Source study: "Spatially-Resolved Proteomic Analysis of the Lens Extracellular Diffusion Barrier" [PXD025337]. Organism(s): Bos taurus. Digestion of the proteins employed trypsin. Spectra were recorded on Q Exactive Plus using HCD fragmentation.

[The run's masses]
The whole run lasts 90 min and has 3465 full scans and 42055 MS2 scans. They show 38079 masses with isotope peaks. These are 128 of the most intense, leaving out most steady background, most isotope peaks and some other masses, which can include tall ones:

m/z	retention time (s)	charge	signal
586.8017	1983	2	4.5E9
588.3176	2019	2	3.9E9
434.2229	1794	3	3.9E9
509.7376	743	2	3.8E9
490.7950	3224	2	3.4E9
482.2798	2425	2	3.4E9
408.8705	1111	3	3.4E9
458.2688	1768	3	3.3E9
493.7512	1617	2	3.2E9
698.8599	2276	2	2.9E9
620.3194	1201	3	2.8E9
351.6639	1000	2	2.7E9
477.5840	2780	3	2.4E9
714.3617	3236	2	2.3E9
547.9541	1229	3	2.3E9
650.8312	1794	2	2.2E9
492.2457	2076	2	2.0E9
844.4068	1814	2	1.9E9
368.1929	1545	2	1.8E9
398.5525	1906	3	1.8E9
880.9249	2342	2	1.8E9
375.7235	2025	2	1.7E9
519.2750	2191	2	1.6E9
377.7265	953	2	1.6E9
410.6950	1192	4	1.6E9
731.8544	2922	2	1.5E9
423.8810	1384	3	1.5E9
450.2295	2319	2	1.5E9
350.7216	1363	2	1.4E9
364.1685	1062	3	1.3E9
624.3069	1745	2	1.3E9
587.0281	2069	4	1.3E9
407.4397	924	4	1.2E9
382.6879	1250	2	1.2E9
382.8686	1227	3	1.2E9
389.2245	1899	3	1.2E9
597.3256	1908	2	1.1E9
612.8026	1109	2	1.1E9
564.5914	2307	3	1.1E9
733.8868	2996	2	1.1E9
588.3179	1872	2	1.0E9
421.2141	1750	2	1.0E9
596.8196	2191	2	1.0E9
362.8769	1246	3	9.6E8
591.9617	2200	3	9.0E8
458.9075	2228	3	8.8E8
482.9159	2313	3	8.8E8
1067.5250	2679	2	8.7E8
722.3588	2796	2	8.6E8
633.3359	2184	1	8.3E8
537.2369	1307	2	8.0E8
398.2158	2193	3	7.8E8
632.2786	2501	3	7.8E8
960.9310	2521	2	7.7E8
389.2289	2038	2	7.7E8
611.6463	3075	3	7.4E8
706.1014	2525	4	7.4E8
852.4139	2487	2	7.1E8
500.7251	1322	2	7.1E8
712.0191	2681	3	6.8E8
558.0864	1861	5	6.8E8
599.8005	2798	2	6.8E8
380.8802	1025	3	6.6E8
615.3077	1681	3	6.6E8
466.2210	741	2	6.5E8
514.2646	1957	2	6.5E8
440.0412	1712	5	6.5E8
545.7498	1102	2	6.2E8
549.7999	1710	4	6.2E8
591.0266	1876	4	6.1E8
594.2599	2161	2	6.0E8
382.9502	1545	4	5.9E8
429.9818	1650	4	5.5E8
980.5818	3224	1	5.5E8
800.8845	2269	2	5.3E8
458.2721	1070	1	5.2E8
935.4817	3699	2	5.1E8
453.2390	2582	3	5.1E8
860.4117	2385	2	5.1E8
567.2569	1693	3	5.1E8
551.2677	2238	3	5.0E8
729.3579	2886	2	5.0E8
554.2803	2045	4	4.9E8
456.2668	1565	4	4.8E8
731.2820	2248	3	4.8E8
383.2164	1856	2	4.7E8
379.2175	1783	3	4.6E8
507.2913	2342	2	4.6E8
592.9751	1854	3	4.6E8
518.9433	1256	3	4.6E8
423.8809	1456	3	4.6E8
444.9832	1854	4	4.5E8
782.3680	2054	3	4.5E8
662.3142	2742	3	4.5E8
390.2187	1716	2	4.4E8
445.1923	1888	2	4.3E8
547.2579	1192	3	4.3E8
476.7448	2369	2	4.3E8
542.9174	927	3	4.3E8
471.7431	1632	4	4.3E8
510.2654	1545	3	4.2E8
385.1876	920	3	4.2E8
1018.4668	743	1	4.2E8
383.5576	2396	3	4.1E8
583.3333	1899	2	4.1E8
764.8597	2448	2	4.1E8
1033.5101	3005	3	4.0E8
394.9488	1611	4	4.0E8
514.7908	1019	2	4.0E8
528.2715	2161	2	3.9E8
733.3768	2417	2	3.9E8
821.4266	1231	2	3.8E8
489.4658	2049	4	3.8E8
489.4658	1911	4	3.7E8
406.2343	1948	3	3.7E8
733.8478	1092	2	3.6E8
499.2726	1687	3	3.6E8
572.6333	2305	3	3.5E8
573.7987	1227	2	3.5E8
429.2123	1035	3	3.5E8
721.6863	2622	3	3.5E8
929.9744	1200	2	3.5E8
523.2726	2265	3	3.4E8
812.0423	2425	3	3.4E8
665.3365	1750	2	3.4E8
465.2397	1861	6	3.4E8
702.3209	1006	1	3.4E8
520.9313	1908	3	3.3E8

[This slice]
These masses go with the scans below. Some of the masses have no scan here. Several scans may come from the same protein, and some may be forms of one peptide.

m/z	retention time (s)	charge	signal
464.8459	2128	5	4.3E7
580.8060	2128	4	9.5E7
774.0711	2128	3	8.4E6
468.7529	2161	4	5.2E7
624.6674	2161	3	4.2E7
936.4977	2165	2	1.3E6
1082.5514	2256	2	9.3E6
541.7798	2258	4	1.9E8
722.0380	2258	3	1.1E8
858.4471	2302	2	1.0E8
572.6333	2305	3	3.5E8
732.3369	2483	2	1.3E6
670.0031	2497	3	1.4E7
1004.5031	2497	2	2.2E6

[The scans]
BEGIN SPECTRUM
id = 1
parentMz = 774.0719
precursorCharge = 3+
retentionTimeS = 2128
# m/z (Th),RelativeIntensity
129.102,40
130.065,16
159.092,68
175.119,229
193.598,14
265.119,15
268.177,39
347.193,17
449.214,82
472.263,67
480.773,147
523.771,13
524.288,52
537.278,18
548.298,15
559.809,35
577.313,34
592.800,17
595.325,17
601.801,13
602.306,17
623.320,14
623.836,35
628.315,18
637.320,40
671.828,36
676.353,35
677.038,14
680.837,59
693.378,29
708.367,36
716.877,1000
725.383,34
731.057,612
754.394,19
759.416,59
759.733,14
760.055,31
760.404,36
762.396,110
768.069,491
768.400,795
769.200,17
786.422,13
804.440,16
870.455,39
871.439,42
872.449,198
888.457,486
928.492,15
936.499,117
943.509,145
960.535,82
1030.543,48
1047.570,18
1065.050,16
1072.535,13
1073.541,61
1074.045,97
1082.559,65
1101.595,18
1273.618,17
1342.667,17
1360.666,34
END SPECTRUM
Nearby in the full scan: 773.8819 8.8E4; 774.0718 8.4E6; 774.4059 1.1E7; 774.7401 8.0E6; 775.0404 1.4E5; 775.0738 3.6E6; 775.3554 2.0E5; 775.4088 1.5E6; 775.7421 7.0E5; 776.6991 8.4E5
Proposed sequence: EYRKPVDWGAASPAVQSFRR
Conf.: 99%
Assigned peaks:
imm(W) 159.092
y1 175.119
a2 265.119
y5++ 347.193
b3 449.214
y8-NH3++ 472.263
y8++ 480.773
y9++ 524.288
y4-NH3 548.298
y10++ 559.809
b4 577.313
b10-H2O++ 592.800
y11++ 595.325
b10++ 601.801
b10++ iso1 602.306
y12++ 623.836
b11-H2O++ 628.315
b11++ 637.320
b12-H2O++ 671.828
y5-NH3 676.353
b12++ 680.837
y5 693.378
y13-NH3++ 708.367
y13++ 716.877
y19+++ 731.057
prec-H2O+++ 768.069
prec-NH3+++ 768.400
b7-H2O 870.455
b7-NH3 871.439
y16++ 872.449
b7 888.457
y17++ 936.499
y8-NH3 943.509
y8 960.535
y9-NH3 1030.543
y9 1047.570
b19++ 1073.541
b19++ iso1 1074.045
b12 1360.666

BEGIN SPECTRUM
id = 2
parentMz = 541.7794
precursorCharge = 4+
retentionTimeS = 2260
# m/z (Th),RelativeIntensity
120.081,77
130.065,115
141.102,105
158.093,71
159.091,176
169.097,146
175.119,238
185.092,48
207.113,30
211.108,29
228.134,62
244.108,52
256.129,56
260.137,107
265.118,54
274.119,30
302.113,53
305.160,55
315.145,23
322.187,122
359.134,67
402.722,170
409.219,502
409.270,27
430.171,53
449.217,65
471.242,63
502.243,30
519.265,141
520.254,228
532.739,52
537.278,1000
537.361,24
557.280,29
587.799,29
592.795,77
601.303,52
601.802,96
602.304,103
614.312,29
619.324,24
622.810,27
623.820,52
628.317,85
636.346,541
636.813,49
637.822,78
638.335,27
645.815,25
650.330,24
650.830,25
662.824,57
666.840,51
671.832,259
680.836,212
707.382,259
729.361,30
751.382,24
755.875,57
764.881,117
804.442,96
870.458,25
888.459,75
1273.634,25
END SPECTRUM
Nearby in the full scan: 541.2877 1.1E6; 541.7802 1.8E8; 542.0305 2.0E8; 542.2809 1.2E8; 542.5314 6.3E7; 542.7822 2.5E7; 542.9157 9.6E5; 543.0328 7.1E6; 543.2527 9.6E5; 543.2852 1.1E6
Compared with scan 1, this peptide measures about 156.11 Da lighter. Shared peaks include that scan's b3, b7, b10++, b12++ and y1. Moved by the same mass, divided by the ion's charge: scan 1's y5 to 537.278 (y4 here), y8 to 804.442 (y7 here), y8++ to 402.722 (y7++ here).
Proposed sequence: EYRKPVDWGAASPAVQSFR
Conf.: 99%
Assigned peaks:
imm(F) 120.081
internal PA-CO 141.102
y1-NH3 158.093
imm(W) 159.091
internal PA 169.097
y1 175.119
internal SP 185.092
internal VQ 228.134
internal WG 244.108
internal ASP 256.129
y4-H2O++ 260.137
a2 265.118
internal DW-CO 274.119
internal DW 302.113
y2-NH3 305.160
internal WGA 315.145
y2 322.187
internal DWG 359.134
y7++ 402.722
y3 409.219
internal DWGA 430.171
b3 449.217
y4-H2O 519.265
y4-NH3 520.254
y4 537.278
b9-H2O++ 557.280
b10-H2O++ 592.795
b10++ 601.802
b10++ iso1 602.304
y5-NH3 619.324
b11-H2O++ 628.317
y5 636.346
b12-H2O++ 671.832
b12++ 680.836
y6 707.382
b13++ 729.361
b14-H2O++ 755.875
b14++ 764.881
y7 804.442
b7 888.459
b11 1273.634

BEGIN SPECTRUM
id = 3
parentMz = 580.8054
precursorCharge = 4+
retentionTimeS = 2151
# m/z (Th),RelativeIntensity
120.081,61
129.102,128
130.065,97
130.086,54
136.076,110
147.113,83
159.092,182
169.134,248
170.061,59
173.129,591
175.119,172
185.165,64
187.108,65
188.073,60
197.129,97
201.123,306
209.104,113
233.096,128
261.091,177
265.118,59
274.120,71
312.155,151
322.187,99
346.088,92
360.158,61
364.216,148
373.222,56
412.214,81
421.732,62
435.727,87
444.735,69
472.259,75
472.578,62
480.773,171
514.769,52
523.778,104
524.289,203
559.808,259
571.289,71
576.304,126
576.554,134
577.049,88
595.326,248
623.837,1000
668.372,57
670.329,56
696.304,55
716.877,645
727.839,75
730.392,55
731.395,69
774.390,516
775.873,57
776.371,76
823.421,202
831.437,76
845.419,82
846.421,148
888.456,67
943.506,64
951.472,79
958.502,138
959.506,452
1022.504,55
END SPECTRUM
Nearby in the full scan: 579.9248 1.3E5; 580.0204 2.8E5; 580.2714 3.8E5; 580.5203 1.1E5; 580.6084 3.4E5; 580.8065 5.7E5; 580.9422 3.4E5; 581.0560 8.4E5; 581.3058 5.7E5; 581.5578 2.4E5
The same neutral mass as scan 1, in a different charge state and at about the same time. Recurring here: that scan's b7, y1, y8++, y9++, y10++, y11++, y12++ and y13++.
Proposed sequence: EYRKPVDWGAASPAVQSFRR
Conf.: 90%
Assigned peaks:
imm(F) 120.081
imm(Y) 136.076
imm(W) 159.092
internal PV-CO 169.134
y1 175.119
internal PV 197.129
a2 265.118
internal PVD 312.155
b7-H2O++ 435.727
b7++ 444.735
y8-NH3++ 472.259
y8++ 480.773
y9++ 524.289
y10++ 559.808
prec-H2O++++ 576.304
prec-H2O++++ iso1 576.554
y11++ 595.326
y12++ 623.837
y13++ 716.877
y14++ 774.390
b7 888.456
y8-NH3 943.506

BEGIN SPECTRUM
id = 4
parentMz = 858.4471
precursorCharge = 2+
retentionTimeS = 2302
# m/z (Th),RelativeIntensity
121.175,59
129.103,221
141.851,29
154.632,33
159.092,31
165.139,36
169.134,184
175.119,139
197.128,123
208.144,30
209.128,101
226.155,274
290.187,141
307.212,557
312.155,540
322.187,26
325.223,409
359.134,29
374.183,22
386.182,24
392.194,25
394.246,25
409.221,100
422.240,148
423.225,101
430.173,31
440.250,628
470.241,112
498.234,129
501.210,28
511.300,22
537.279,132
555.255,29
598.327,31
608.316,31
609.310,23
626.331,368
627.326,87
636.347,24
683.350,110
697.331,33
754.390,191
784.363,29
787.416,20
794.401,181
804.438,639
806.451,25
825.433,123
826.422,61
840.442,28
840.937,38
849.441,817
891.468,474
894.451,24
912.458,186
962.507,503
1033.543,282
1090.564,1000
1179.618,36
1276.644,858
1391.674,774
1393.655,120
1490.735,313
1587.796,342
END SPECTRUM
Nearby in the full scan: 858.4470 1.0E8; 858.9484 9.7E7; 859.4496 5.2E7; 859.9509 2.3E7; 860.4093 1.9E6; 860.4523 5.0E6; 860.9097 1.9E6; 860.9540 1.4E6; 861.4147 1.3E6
Against scan 2, the neutral mass is about 448.21 Da lighter. Recurring here: that scan's y1, y2, y3, y4, y5 and y7. Shifted by that mass: scan 2's b7 to 440.250 (b4 here), b11 to 825.433 (b8 here).
Proposed sequence: KPVDWGAASPAVQSFR
Conf.: 99%
Assigned peaks:
imm(W) 159.092
internal PV-CO 169.134
y1 175.119
internal PV 197.128
b2-H2O 208.144
b2-NH3 209.128
b2 226.155
b3-H2O 307.212
internal PVD 312.155
y2 322.187
b3 325.223
internal DWG 359.134
internal WGAA 386.182
y3-NH3 392.194
y3 409.221
b4-H2O 422.240
b4-NH3 423.225
internal DWGA 430.173
b4 440.250
internal PVDW 498.234
y4 537.279
internal PVDWG 555.255
b5-H2O 608.316
b5-NH3 609.310
b5 626.331
y5 636.347
b6 683.350
b7 754.390
y7-NH3 787.416
y15++ 794.401
y7 804.438
b8 825.433
prec-H2O++ 849.441
y8 891.468
b9-H2O 894.451
b9 912.458
y9 962.507
y10 1033.543
y11 1090.564
b12 1179.618
y12 1276.644
y13 1391.674
y14 1490.735
y15 1587.796

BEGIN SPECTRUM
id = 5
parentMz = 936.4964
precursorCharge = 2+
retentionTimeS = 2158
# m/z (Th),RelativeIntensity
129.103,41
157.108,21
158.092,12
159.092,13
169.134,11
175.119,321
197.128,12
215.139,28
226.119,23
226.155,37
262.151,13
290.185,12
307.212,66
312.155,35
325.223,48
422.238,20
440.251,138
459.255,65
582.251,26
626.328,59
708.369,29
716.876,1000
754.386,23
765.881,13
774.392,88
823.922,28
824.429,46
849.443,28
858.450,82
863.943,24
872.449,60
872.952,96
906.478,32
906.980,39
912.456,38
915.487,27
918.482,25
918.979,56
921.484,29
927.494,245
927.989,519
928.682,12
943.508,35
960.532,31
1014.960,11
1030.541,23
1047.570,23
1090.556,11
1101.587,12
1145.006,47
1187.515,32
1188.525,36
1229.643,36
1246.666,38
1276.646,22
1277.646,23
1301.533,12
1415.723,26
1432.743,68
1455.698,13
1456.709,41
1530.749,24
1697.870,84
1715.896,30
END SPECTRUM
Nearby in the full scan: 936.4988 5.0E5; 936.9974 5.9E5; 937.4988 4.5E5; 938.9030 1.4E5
Against scan 4, this peptide measures about 156.10 Da heavier. Shared peaks include scan 4's b2, b3, b4, b5, b7, b9 and y1. Shifted by that mass, divided by the ion's charge: scan 4's y7 to 960.532 (y8 here), y8 to 1047.570 (y9 here), y11 to 1246.666 (y12 here), y12 to 1432.743 (y13 here), y15++ to 872.449 (y16++ here).
Proposed sequence: KPVDWGAASPAVQSFRR
Conf.: 99%
Assigned peaks:
y1-H2O 157.108
y1-NH3 158.092
imm(W) 159.092
internal PV-CO 169.134
y1 175.119
internal PV 197.128
b2 226.155
b3-H2O 307.212
internal PVD 312.155
b3 325.223
b4-H2O 422.238
b4 440.251
b5 626.328
y13-NH3++ 708.369
y13++ 716.876
b7 754.386
y14-NH3++ 765.881
y14++ 774.392
y15++ 823.922
y15++ iso1 824.429
b16++ 849.443
y16-NH3++ 863.943
y16++ 872.449
y16++ iso1 872.952
b9 912.456
prec-H2O++ 927.494
prec-NH3++ 927.989
y8-NH3 943.508
y8 960.532
y9-NH3 1030.541
y9 1047.570
y10-NH3 1101.587
y12-NH3 1229.643
y12 1246.666
y13-NH3 1415.723
y13 1432.743
y14-NH3 1530.749
b16 1697.870

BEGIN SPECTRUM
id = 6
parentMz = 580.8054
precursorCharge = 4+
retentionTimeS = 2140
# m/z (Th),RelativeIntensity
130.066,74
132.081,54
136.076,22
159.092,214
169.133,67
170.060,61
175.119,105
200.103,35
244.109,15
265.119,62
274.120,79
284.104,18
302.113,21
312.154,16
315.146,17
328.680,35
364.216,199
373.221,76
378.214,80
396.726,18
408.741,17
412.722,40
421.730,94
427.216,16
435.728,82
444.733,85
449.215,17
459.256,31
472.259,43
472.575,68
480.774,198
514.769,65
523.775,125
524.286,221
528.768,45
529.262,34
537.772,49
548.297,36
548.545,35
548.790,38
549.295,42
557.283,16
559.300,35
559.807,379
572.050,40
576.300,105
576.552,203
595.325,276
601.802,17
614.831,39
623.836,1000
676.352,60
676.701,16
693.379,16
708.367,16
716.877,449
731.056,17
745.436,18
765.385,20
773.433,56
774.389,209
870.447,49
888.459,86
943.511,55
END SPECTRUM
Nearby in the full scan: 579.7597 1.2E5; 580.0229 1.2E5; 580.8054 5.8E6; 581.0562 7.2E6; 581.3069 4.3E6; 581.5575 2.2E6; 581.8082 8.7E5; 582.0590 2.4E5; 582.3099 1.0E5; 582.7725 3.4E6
The same precursor as scan 3 and at about the same time. Recurring here: that scan's y1, y8++, y9++, y10++, y11++, y12++, y13++ and y14++.
Proposed sequence: EYRKPVDWGAASPAVQSFRR
Conf.: 99%
Assigned peaks:
imm(Y) 136.076
imm(W) 159.092
y1 175.119
internal GAA 200.103
internal WG 244.109
a2 265.119
internal DW-CO 274.120
internal DW 302.113
internal PVD 312.154
internal WGA 315.146
b5-H2O++ 328.680
b6-H2O++ 378.214
y6++ 396.726
b7-H2O++ 435.728
b7++ 444.733
b3 449.215
y8-NH3++ 472.259
y8++ 480.774
y9++ 524.286
b8-H2O++ 528.768
b8-NH3++ 529.262
b8++ 537.772
y4-NH3 548.297
y19++++ 548.545
b9-H2O++ 557.283
b4-H2O 559.300
y10++ 559.807
prec-H2O++++ 576.300
prec-NH3++++ 576.552
y11++ 595.325
b10++ 601.802
y12-H2O++ 614.831
y12++ 623.836
y5-NH3 676.352
y18+++ 676.701
y5 693.379
y13-NH3++ 708.367
y13++ 716.877
y19+++ 731.056
a6 745.436
y14-H2O++ 765.385
b6 773.433
y14++ 774.389
b7-H2O 870.447
b7 888.459
y8-NH3 943.511

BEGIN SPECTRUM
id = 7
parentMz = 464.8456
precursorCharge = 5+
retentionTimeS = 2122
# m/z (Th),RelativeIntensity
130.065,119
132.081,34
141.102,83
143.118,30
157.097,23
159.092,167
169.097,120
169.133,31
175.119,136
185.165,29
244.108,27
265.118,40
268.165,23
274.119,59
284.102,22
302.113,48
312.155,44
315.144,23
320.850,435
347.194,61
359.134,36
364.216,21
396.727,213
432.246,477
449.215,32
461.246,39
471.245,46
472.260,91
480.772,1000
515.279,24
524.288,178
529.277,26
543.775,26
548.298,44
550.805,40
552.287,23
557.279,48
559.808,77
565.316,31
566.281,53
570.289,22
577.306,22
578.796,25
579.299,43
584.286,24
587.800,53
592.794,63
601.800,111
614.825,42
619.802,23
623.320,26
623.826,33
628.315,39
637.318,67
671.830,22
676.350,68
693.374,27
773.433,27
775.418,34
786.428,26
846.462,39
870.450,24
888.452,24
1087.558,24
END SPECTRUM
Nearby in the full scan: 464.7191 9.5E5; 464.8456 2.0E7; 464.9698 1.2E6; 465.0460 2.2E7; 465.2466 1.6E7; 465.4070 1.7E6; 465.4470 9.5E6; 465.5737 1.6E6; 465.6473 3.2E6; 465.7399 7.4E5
Same neutral mass as scan 3, at another charge and at about the same time. Shared peaks include that scan's b7, y1, y8++, y9++ and y10++.
Proposed sequence: EYRKPVDWGAASPAVQSFRR
Conf.: 99%
Assigned peaks:
internal PA-CO 141.102
imm(W) 159.092
internal PA 169.097
y1 175.119
internal WG 244.108
a2 265.118
internal PAV 268.165
internal DW-CO 274.119
internal DW 302.113
internal PVD 312.155
internal WGA 315.144
y8+++ 320.850
y5++ 347.194
internal DWG 359.134
y6++ 396.727
y7++ 432.246
b3 449.215
prec-H2O^5 461.246
y8-NH3++ 472.260
y8++ 480.772
y9-H2O++ 515.279
y9++ 524.288
y4-NH3 548.298
y10-H2O++ 550.805
b9-H2O++ 557.279
y10++ 559.808
y4 565.316
b9++ 566.281
b4 577.306
b10-H2O++ 592.794
b10++ 601.800
y12-H2O++ 614.825
b11-H2O++ 628.315
b11++ 637.318
b12-H2O++ 671.830
y5-NH3 676.350
y5 693.374
b6 773.433
y6-NH3 775.418
y7-NH3 846.462
b7-H2O 870.450
b7 888.452
y19-NH3++ 1087.558

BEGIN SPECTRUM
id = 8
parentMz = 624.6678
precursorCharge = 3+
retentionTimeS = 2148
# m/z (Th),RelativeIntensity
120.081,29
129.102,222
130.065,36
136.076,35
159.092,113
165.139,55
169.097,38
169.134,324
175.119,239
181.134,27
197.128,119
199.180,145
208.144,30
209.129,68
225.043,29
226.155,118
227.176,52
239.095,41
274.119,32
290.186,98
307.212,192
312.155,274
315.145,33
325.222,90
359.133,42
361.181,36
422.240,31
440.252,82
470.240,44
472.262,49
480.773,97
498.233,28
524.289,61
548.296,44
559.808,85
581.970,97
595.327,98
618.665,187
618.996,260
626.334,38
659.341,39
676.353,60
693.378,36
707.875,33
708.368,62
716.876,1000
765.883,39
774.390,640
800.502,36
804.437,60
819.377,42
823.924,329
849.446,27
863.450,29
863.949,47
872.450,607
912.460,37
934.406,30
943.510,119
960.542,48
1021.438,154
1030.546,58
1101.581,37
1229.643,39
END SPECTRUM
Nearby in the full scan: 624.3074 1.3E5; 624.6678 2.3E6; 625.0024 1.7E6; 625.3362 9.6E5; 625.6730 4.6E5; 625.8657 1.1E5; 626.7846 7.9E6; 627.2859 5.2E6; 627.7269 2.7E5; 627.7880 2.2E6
Same neutral mass as scan 5, at another charge and at about the same time. Shared peaks include scan 5's b9, b16++, y1, y8, y13++, y14++, y15++ and y16++.
Proposed sequence: KPVDWGAASPAVQSFRR
Conf.: 99%
Assigned peaks:
imm(F) 120.081
imm(W) 159.092
internal PA 169.097
internal PV-CO 169.134
y1 175.119
internal PV 197.128
b2-H2O 208.144
b2-NH3 209.129
b2 226.155
b3-H2O 307.212
internal PVD 312.155
internal WGA 315.145
b3 325.222
internal DWG 359.133
b4-H2O 422.240
b4 440.252
y8-NH3++ 472.262
y8++ 480.773
internal PVDW 498.233
y9++ 524.289
y4-NH3 548.296
y10++ 559.808
y16+++ 581.970
y11++ 595.327
prec-H2O+++ 618.665
prec-NH3+++ 618.996
b5 626.334
y5-NH3 676.353
y5 693.378
y13-H2O++ 707.875
y13-NH3++ 708.368
y13++ 716.876
y14-NH3++ 765.883
y14++ 774.390
y15++ 823.924
b16++ 849.446
y16-H2O++ 863.450
y16-H2O++ iso1 863.949
y16++ 872.450
b9 912.460
y8-NH3 943.510
y8 960.542
y9-NH3 1030.546
y10-NH3 1101.581
y12-NH3 1229.643

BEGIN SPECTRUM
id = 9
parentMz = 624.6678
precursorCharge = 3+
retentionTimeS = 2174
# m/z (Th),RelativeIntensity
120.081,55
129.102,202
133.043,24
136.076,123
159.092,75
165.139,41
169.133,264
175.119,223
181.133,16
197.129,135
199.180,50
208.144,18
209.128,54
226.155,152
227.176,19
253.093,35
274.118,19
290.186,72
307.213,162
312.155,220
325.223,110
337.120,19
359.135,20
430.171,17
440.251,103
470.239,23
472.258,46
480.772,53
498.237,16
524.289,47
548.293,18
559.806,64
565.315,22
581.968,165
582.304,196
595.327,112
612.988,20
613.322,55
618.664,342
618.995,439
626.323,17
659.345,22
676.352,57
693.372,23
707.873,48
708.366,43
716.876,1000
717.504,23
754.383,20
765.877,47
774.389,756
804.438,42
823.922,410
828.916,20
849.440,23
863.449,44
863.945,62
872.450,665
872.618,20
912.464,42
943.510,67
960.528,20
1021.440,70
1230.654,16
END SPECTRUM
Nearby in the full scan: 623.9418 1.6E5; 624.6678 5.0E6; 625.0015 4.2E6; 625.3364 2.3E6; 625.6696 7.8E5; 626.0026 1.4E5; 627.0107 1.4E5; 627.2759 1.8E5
Same precursor as scan 8 and at about the same time. The peaks in common include that scan's y9++, y10++, y11++, y13++, y14++, y15++, y16++ and y16+++.
Proposed sequence: KPVDWGAASPAVQSFRR
Conf.: 99%
Assigned peaks:
imm(F) 120.081
imm(W) 159.092
internal PV-CO 169.133
y1 175.119
internal PV 197.129
b2-H2O 208.144
b2-NH3 209.128
b2 226.155
b3-H2O 307.213
internal PVD 312.155
b3 325.223
internal DWG 359.135
internal DWGA 430.171
b4 440.251
y8-NH3++ 472.258
y8++ 480.772
internal PVDW 498.237
y9++ 524.289
y4-NH3 548.293
y10++ 559.806
y4 565.315
y16+++ 581.968
y16+++ iso1 582.304
y11++ 595.327
prec-H2O+++ 618.664
prec-NH3+++ 618.995
b5 626.323
y5-NH3 676.352
y5 693.372
y13-H2O++ 707.873
y13-NH3++ 708.366
y13++ 716.876
b7 754.383
y14-NH3++ 765.877
y14++ 774.389
y15++ 823.922
b16++ 849.440
y16-H2O++ 863.449
y16-H2O++ iso1 863.945
y16++ 872.450
b9 912.464
y8-NH3 943.510
y8 960.528

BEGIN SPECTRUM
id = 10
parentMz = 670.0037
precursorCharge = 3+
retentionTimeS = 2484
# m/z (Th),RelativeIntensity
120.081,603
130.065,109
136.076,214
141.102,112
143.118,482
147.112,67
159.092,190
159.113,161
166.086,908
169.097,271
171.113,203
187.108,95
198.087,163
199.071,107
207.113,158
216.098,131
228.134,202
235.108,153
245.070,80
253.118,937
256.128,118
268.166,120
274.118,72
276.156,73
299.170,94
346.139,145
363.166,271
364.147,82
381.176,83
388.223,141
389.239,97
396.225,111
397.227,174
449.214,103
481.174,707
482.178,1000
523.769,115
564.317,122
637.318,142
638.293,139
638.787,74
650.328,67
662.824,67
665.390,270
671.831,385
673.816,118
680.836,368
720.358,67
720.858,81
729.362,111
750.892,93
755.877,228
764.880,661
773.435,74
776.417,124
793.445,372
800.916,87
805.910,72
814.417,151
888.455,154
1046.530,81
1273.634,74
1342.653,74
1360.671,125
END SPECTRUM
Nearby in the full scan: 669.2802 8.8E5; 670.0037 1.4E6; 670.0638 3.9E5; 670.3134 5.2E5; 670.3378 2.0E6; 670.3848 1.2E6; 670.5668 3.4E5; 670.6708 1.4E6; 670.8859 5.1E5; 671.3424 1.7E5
Against scan 2, this peptide measures about 156.10 Da lighter. Shared peaks include scan 2's b3, b7, b11, b12++, b13++ and b14++. Shifted by that mass: scan 2's y2 to 166.086 (y1 here), y3 to 253.118 (y2 here), y4 to 381.176 (y3 here).
Proposed sequence: EYRKPVDWGAASPAVQSF
Conf.: 99%
Assigned peaks:
imm(F) 120.081
imm(Y) 136.076
internal PA-CO 141.102
internal AV-CO 143.118
imm(W) 159.092
y1 166.086
internal PA 169.097
internal AV 171.113
internal QS-H2O 198.087
internal QS 216.098
internal VQ 228.134
y2-H2O 235.108
y2 253.118
internal ASP 256.128
internal PAV 268.166
internal AVQ 299.170
y3-H2O 363.166
y3-NH3 364.147
y3 381.176
internal PAVQ 396.225
b3 449.214
b11++ 637.318
b12-H2O++ 671.831
b12++ 680.836
b13-H2O++ 720.358
b13-H2O++ iso1 720.858
b13++ 729.362
b14-H2O++ 755.877
b14++ 764.880
b6 773.435
b15-NH3++ 805.910
b15++ 814.417
b7 888.455
b11 1273.634
b12-H2O 1342.653
b12 1360.671

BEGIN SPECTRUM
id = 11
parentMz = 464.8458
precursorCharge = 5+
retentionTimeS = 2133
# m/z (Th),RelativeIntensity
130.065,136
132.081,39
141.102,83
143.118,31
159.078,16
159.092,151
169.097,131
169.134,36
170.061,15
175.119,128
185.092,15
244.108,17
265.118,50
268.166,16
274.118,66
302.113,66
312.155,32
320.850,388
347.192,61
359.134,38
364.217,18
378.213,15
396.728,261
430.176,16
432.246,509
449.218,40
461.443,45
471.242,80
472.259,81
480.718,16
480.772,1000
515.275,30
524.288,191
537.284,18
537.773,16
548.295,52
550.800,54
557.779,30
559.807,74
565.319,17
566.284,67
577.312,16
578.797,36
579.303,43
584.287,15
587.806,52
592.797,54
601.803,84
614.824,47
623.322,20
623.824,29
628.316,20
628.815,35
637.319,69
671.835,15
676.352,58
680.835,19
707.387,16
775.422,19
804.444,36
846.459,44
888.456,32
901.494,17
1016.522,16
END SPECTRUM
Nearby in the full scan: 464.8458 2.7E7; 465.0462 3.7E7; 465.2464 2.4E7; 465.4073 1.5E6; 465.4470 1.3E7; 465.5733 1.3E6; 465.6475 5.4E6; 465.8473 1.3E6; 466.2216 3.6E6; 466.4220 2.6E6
Same neutral mass as scan 3, in a different charge state and at about the same time. Shared peaks include scan 3's b7, y1, y8++, y9++ and y10++.
Proposed sequence: EYRKPVDWGAASPAVQSFRR
Conf.: 99%
Assigned peaks:
internal PA-CO 141.102
internal AS 159.078
imm(W) 159.092
internal PA 169.097
y1 175.119
internal SP 185.092
internal WG 244.108
a2 265.118
internal PAV 268.166
internal DW-CO 274.118
internal DW 302.113
internal PVD 312.155
y8+++ 320.850
y5++ 347.192
internal DWG 359.134
b6-H2O++ 378.213
y6++ 396.728
y7++ 432.246
b3 449.218
prec-NH3^5 461.443
y8-NH3++ 472.259
y8++ 480.772
y9++ 524.288
b8++ 537.773
y4-NH3 548.295
y10-H2O++ 550.800
y10++ 559.807
y4 565.319
b9++ 566.284
b4 577.312
b10-H2O++ 592.797
b10++ 601.803
y12-H2O++ 614.824
b11-H2O++ 628.316
b11++ 637.319
b12-H2O++ 671.835
y5-NH3 676.352
b12++ 680.835
y6-NH3 775.422
y7-NH3 846.459
b7 888.456

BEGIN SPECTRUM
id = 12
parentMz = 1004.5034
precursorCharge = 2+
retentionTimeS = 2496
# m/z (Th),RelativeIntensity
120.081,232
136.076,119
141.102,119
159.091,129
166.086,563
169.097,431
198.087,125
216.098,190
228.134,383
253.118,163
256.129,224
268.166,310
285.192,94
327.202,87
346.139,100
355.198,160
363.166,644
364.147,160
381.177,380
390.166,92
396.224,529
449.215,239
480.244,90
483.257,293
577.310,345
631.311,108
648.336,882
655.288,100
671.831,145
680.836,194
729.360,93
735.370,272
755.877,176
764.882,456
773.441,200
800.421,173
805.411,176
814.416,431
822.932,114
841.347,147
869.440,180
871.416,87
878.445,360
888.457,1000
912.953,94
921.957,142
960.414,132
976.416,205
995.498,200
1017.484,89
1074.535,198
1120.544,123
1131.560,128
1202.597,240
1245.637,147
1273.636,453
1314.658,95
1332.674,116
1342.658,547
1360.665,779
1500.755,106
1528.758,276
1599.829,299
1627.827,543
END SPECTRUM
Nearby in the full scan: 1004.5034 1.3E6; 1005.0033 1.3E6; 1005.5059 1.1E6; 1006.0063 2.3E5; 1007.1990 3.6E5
Same neutral mass as scan 10, at another charge and at about the same time. Recurring here: scan 10's b12, b12++, b13++, b14++, b15++, y1, y2 and y3.
Proposed sequence: EYRKPVDWGAASPAVQSF
Conf.: 99%
Assigned peaks:
imm(F) 120.081
imm(Y) 136.076
internal PA-CO 141.102
imm(W) 159.091
y1 166.086
internal PA 169.097
internal QS-H2O 198.087
internal QS 216.098
internal VQ 228.134
y2 253.118
internal ASP 256.129
internal PAV 268.166
internal SPAV 355.198
y3-H2O 363.166
y3-NH3 364.147
y3 381.177
internal PAVQ 396.224
b3 449.215
y4 480.244
internal PAVQS 483.257
b4 577.310
y6-NH3 631.311
y6 648.336
b12-H2O++ 671.831
b12++ 680.836
b13++ 729.360
y7 735.370
b14-H2O++ 755.877
b14++ 764.882
b15-H2O++ 805.411
b15++ 814.416
b16-H2O++ 869.440
b16++ 878.445
b7 888.457
b17-H2O++ 912.953
b17++ 921.957
prec-H2O++ 995.498
b8 1074.535
y11 1120.544
b9 1131.560
b10 1202.597
a11 1245.637
b11 1273.636
a12 1332.674
b12-H2O 1342.658
b12 1360.665
a14 1500.755
b14 1528.758
a15 1599.829
b15 1627.827

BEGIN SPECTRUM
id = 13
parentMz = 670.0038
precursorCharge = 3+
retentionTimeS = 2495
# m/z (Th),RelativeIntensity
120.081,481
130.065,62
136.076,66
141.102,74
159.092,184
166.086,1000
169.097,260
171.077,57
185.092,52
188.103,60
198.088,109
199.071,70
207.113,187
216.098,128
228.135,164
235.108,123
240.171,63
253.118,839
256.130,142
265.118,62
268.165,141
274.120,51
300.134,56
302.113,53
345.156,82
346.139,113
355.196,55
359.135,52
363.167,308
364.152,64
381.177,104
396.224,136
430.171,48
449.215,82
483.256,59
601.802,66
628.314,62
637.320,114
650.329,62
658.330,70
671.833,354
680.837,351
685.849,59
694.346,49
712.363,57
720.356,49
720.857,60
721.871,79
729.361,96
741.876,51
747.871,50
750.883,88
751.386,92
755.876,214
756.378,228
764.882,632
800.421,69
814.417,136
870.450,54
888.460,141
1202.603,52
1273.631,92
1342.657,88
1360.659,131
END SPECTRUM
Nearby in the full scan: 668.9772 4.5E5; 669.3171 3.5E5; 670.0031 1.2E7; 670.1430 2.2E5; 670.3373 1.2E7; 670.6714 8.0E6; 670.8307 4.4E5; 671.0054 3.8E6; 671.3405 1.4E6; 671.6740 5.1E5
The same precursor as scan 10 and at about the same time. The peaks in common include scan 10's b12, b12++, b13++, b14++, b15++, y1, y2 and y3.
Proposed sequence: EYRKPVDWGAASPAVQSF
Conf.: 99%
Assigned peaks:
imm(F) 120.081
imm(Y) 136.076
internal PA-CO 141.102
imm(W) 159.092
y1 166.086
internal PA 169.097
internal SP 185.092
internal QS-CO 188.103
internal QS-H2O 198.088
internal QS 216.098
internal VQ 228.135
y2-H2O 235.108
y2 253.118
internal ASP 256.130
a2 265.118
internal PAV 268.165
internal DW-CO 274.120
internal DW 302.113
internal SPAV 355.196
internal DWG 359.135
y3-H2O 363.167
y3-NH3 364.152
y3 381.177
internal PAVQ 396.224
internal DWGA 430.171
b3 449.215
internal PAVQS 483.256
b10++ 601.802
b11-H2O++ 628.314
b11++ 637.320
b12-H2O++ 671.833
b12++ 680.837
b13-H2O++ 720.356
b13-NH3++ 720.857
b13++ 729.361
b14-H2O++ 755.876
b14-H2O++ iso1 756.378
b14++ 764.882
b15++ 814.417
b7-H2O 870.450
b7 888.460
b10 1202.603
b11 1273.631
b12-H2O 1342.657
b12 1360.659

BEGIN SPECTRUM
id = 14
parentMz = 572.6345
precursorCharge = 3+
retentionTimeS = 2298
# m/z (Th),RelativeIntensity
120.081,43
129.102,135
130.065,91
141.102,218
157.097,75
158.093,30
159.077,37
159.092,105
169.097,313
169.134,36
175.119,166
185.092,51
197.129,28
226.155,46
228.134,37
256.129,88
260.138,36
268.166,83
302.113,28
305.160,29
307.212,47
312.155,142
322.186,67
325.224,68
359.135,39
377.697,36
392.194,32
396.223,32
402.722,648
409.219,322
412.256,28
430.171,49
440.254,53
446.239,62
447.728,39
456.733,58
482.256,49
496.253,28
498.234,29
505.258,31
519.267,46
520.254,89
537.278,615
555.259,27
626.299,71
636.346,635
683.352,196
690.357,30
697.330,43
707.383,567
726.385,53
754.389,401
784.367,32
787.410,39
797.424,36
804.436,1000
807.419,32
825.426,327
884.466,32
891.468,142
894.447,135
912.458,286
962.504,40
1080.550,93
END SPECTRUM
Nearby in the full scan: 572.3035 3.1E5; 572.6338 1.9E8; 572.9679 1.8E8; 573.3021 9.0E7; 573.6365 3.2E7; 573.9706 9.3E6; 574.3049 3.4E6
Same neutral mass as scan 4, in a different charge state and at about the same time. The peaks in common include scan 4's y1, y2, y3, y4, y5, y7, y8 and y9.
Proposed sequence: KPVDWGAASPAVQSFR
Conf.: 99%
Assigned peaks:
imm(F) 120.081
internal PA-CO 141.102
internal SP-CO 157.097
y1-NH3 158.093
internal AS 159.077
imm(W) 159.092
internal PA 169.097
internal PV-CO 169.134
y1 175.119
internal SP 185.092
internal PV 197.129
b2 226.155
internal VQ 228.134
internal ASP 256.129
y4-H2O++ 260.138
internal PAV 268.166
internal DW 302.113
y2-NH3 305.160
b3-H2O 307.212
internal PVD 312.155
y2 322.186
b3 325.224
internal DWG 359.135
b7++ 377.697
y3-NH3 392.194
internal PAVQ 396.223
y7++ 402.722
y3 409.219
a4 412.256
internal DWGA 430.171
b4 440.254
y8++ 446.239
b9-H2O++ 447.728
b9++ 456.733
b10-H2O++ 496.253
internal PVDW 498.234
b10++ 505.258
y4-H2O 519.267
y4-NH3 520.254
y4 537.278
internal PVDWG 555.259
y5 636.346
b6 683.352
y6-NH3 690.357
y6 707.383
b7 754.389
y7-NH3 787.410
y7 804.436
b8-H2O 807.419
b8 825.426
a9 884.466
y8 891.468
b9-H2O 894.447
b9 912.458
y9 962.504
b11 1080.550

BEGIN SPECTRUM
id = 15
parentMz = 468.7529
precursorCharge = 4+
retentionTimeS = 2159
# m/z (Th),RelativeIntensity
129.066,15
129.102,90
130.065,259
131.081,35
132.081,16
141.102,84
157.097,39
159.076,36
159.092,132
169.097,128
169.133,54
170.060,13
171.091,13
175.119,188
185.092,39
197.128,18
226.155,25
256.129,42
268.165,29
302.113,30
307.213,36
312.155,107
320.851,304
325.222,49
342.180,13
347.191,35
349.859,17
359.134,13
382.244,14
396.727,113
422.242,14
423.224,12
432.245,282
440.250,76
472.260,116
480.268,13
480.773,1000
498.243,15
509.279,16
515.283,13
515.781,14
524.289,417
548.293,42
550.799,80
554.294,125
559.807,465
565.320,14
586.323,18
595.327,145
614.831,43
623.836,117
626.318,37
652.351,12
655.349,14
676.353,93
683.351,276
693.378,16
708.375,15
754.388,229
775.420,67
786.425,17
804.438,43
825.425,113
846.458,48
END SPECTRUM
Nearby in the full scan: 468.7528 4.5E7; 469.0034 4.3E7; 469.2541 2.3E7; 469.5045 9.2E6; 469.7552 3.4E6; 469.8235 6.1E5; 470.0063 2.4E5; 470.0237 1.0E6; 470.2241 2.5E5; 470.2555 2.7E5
Same neutral mass as scan 8, in a different charge state and at about the same time. Recurring here: that scan's b3, b4, y1, y5, y8++, y9++, y10++ and y11++.
Proposed sequence: KPVDWGAASPAVQSFRR
Conf.: 99%
Assigned peaks:
internal GA 129.066
internal AS-CO 131.081
internal PA-CO 141.102
internal SP-CO 157.097
internal AS 159.076
imm(W) 159.092
internal PA 169.097
internal PV-CO 169.133
y1 175.119
internal SP 185.092
internal PV 197.128
b2 226.155
internal ASP 256.129
internal PAV 268.165
internal DW 302.113
b3-H2O 307.213
internal PVD 312.155
y8+++ 320.851
b3 325.222
b6++ 342.180
y5++ 347.191
y9+++ 349.859
internal DWG 359.134
y6++ 396.727
b4-H2O 422.242
b4-NH3 423.224
y7++ 432.245
b4 440.250
y8-NH3++ 472.260
y8++ 480.773
y9-H2O++ 515.283
y9-H2O++ iso1 515.781
y9++ 524.289
y4-NH3 548.293
y10-H2O++ 550.799
y10++ 559.807
y4 565.320
y11-H2O++ 586.323
y11++ 595.327
y12-H2O++ 614.831
y12++ 623.836
y5-NH3 676.353
b6 683.351
y5 693.378
b7 754.388
y6-NH3 775.420
b8 825.425
y7-NH3 846.458

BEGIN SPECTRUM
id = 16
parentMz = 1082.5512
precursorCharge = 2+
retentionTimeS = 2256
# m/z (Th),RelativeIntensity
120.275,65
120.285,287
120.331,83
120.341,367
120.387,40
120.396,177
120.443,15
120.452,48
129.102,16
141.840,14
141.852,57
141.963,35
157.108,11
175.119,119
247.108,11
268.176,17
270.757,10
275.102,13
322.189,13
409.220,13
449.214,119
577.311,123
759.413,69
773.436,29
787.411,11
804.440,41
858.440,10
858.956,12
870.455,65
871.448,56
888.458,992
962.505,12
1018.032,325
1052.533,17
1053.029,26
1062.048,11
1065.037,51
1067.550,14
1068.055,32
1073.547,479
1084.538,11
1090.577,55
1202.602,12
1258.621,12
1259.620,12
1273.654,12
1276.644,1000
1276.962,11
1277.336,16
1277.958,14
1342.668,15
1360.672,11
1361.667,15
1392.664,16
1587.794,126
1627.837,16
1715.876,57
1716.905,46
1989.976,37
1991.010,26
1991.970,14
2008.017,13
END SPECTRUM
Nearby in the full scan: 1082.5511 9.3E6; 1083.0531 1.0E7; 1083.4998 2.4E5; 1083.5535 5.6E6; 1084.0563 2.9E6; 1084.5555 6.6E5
The same neutral mass as scan 2, in a different charge state and at about the same time. Recurring here: scan 2's b3, b7, b11, y1, y2, y3 and y7.
Proposed sequence: EYRKPVDWGAASPAVQSFR
Conf.: 99%
Assigned peaks:
y1-H2O 157.108
y1 175.119
b2-H2O 275.102
y2 322.189
y3 409.220
b3 449.214
b4 577.311
b6 773.436
y7-NH3 787.411
y7 804.440
y16++ 858.440
b7-H2O 870.455
b7-NH3 871.448
b7 888.458
y9 962.505
y18++ 1018.032
prec-H2O++ 1073.547
y11 1090.577
b10 1202.602
y12-H2O 1258.621
y12-NH3 1259.620
b11 1273.654
y12 1276.644
b12-H2O 1342.668
b12 1360.672
b12 iso1 1361.667
y15 1587.794
b15 1627.837
y16 1715.876
b18 1989.976

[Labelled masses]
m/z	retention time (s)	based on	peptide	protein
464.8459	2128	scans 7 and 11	EYRKPVDWGAASPAVQSFRR	CRYGS
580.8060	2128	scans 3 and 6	EYRKPVDWGAASPAVQSFRR	CRYGS
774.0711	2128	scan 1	EYRKPVDWGAASPAVQSFRR	CRYGS
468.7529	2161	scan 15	KPVDWGAASPAVQSFRR	CRYGS
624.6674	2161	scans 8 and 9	KPVDWGAASPAVQSFRR	CRYGS
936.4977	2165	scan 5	KPVDWGAASPAVQSFRR	CRYGS
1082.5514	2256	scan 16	EYRKPVDWGAASPAVQSFR	CRYGS
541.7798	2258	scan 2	EYRKPVDWGAASPAVQSFR	CRYGS
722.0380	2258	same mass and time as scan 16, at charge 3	EYRKPVDWGAASPAVQSFR	CRYGS
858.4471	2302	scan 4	KPVDWGAASPAVQSFR	CRYGS
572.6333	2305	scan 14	KPVDWGAASPAVQSFR	CRYGS
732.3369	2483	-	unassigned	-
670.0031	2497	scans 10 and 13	EYRKPVDWGAASPAVQSF	CRYGS
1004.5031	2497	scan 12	EYRKPVDWGAASPAVQSF	CRYGS

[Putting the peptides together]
- Scans 1, 2, 3, 4, 5, 6, 7, 8, 9, 10, 11, 12, 13, 14, 15 and 16: 5 peptides of Gamma-crystallin S (CRYGS, P06504). These scans cover residues 156-175 of its 178 residues.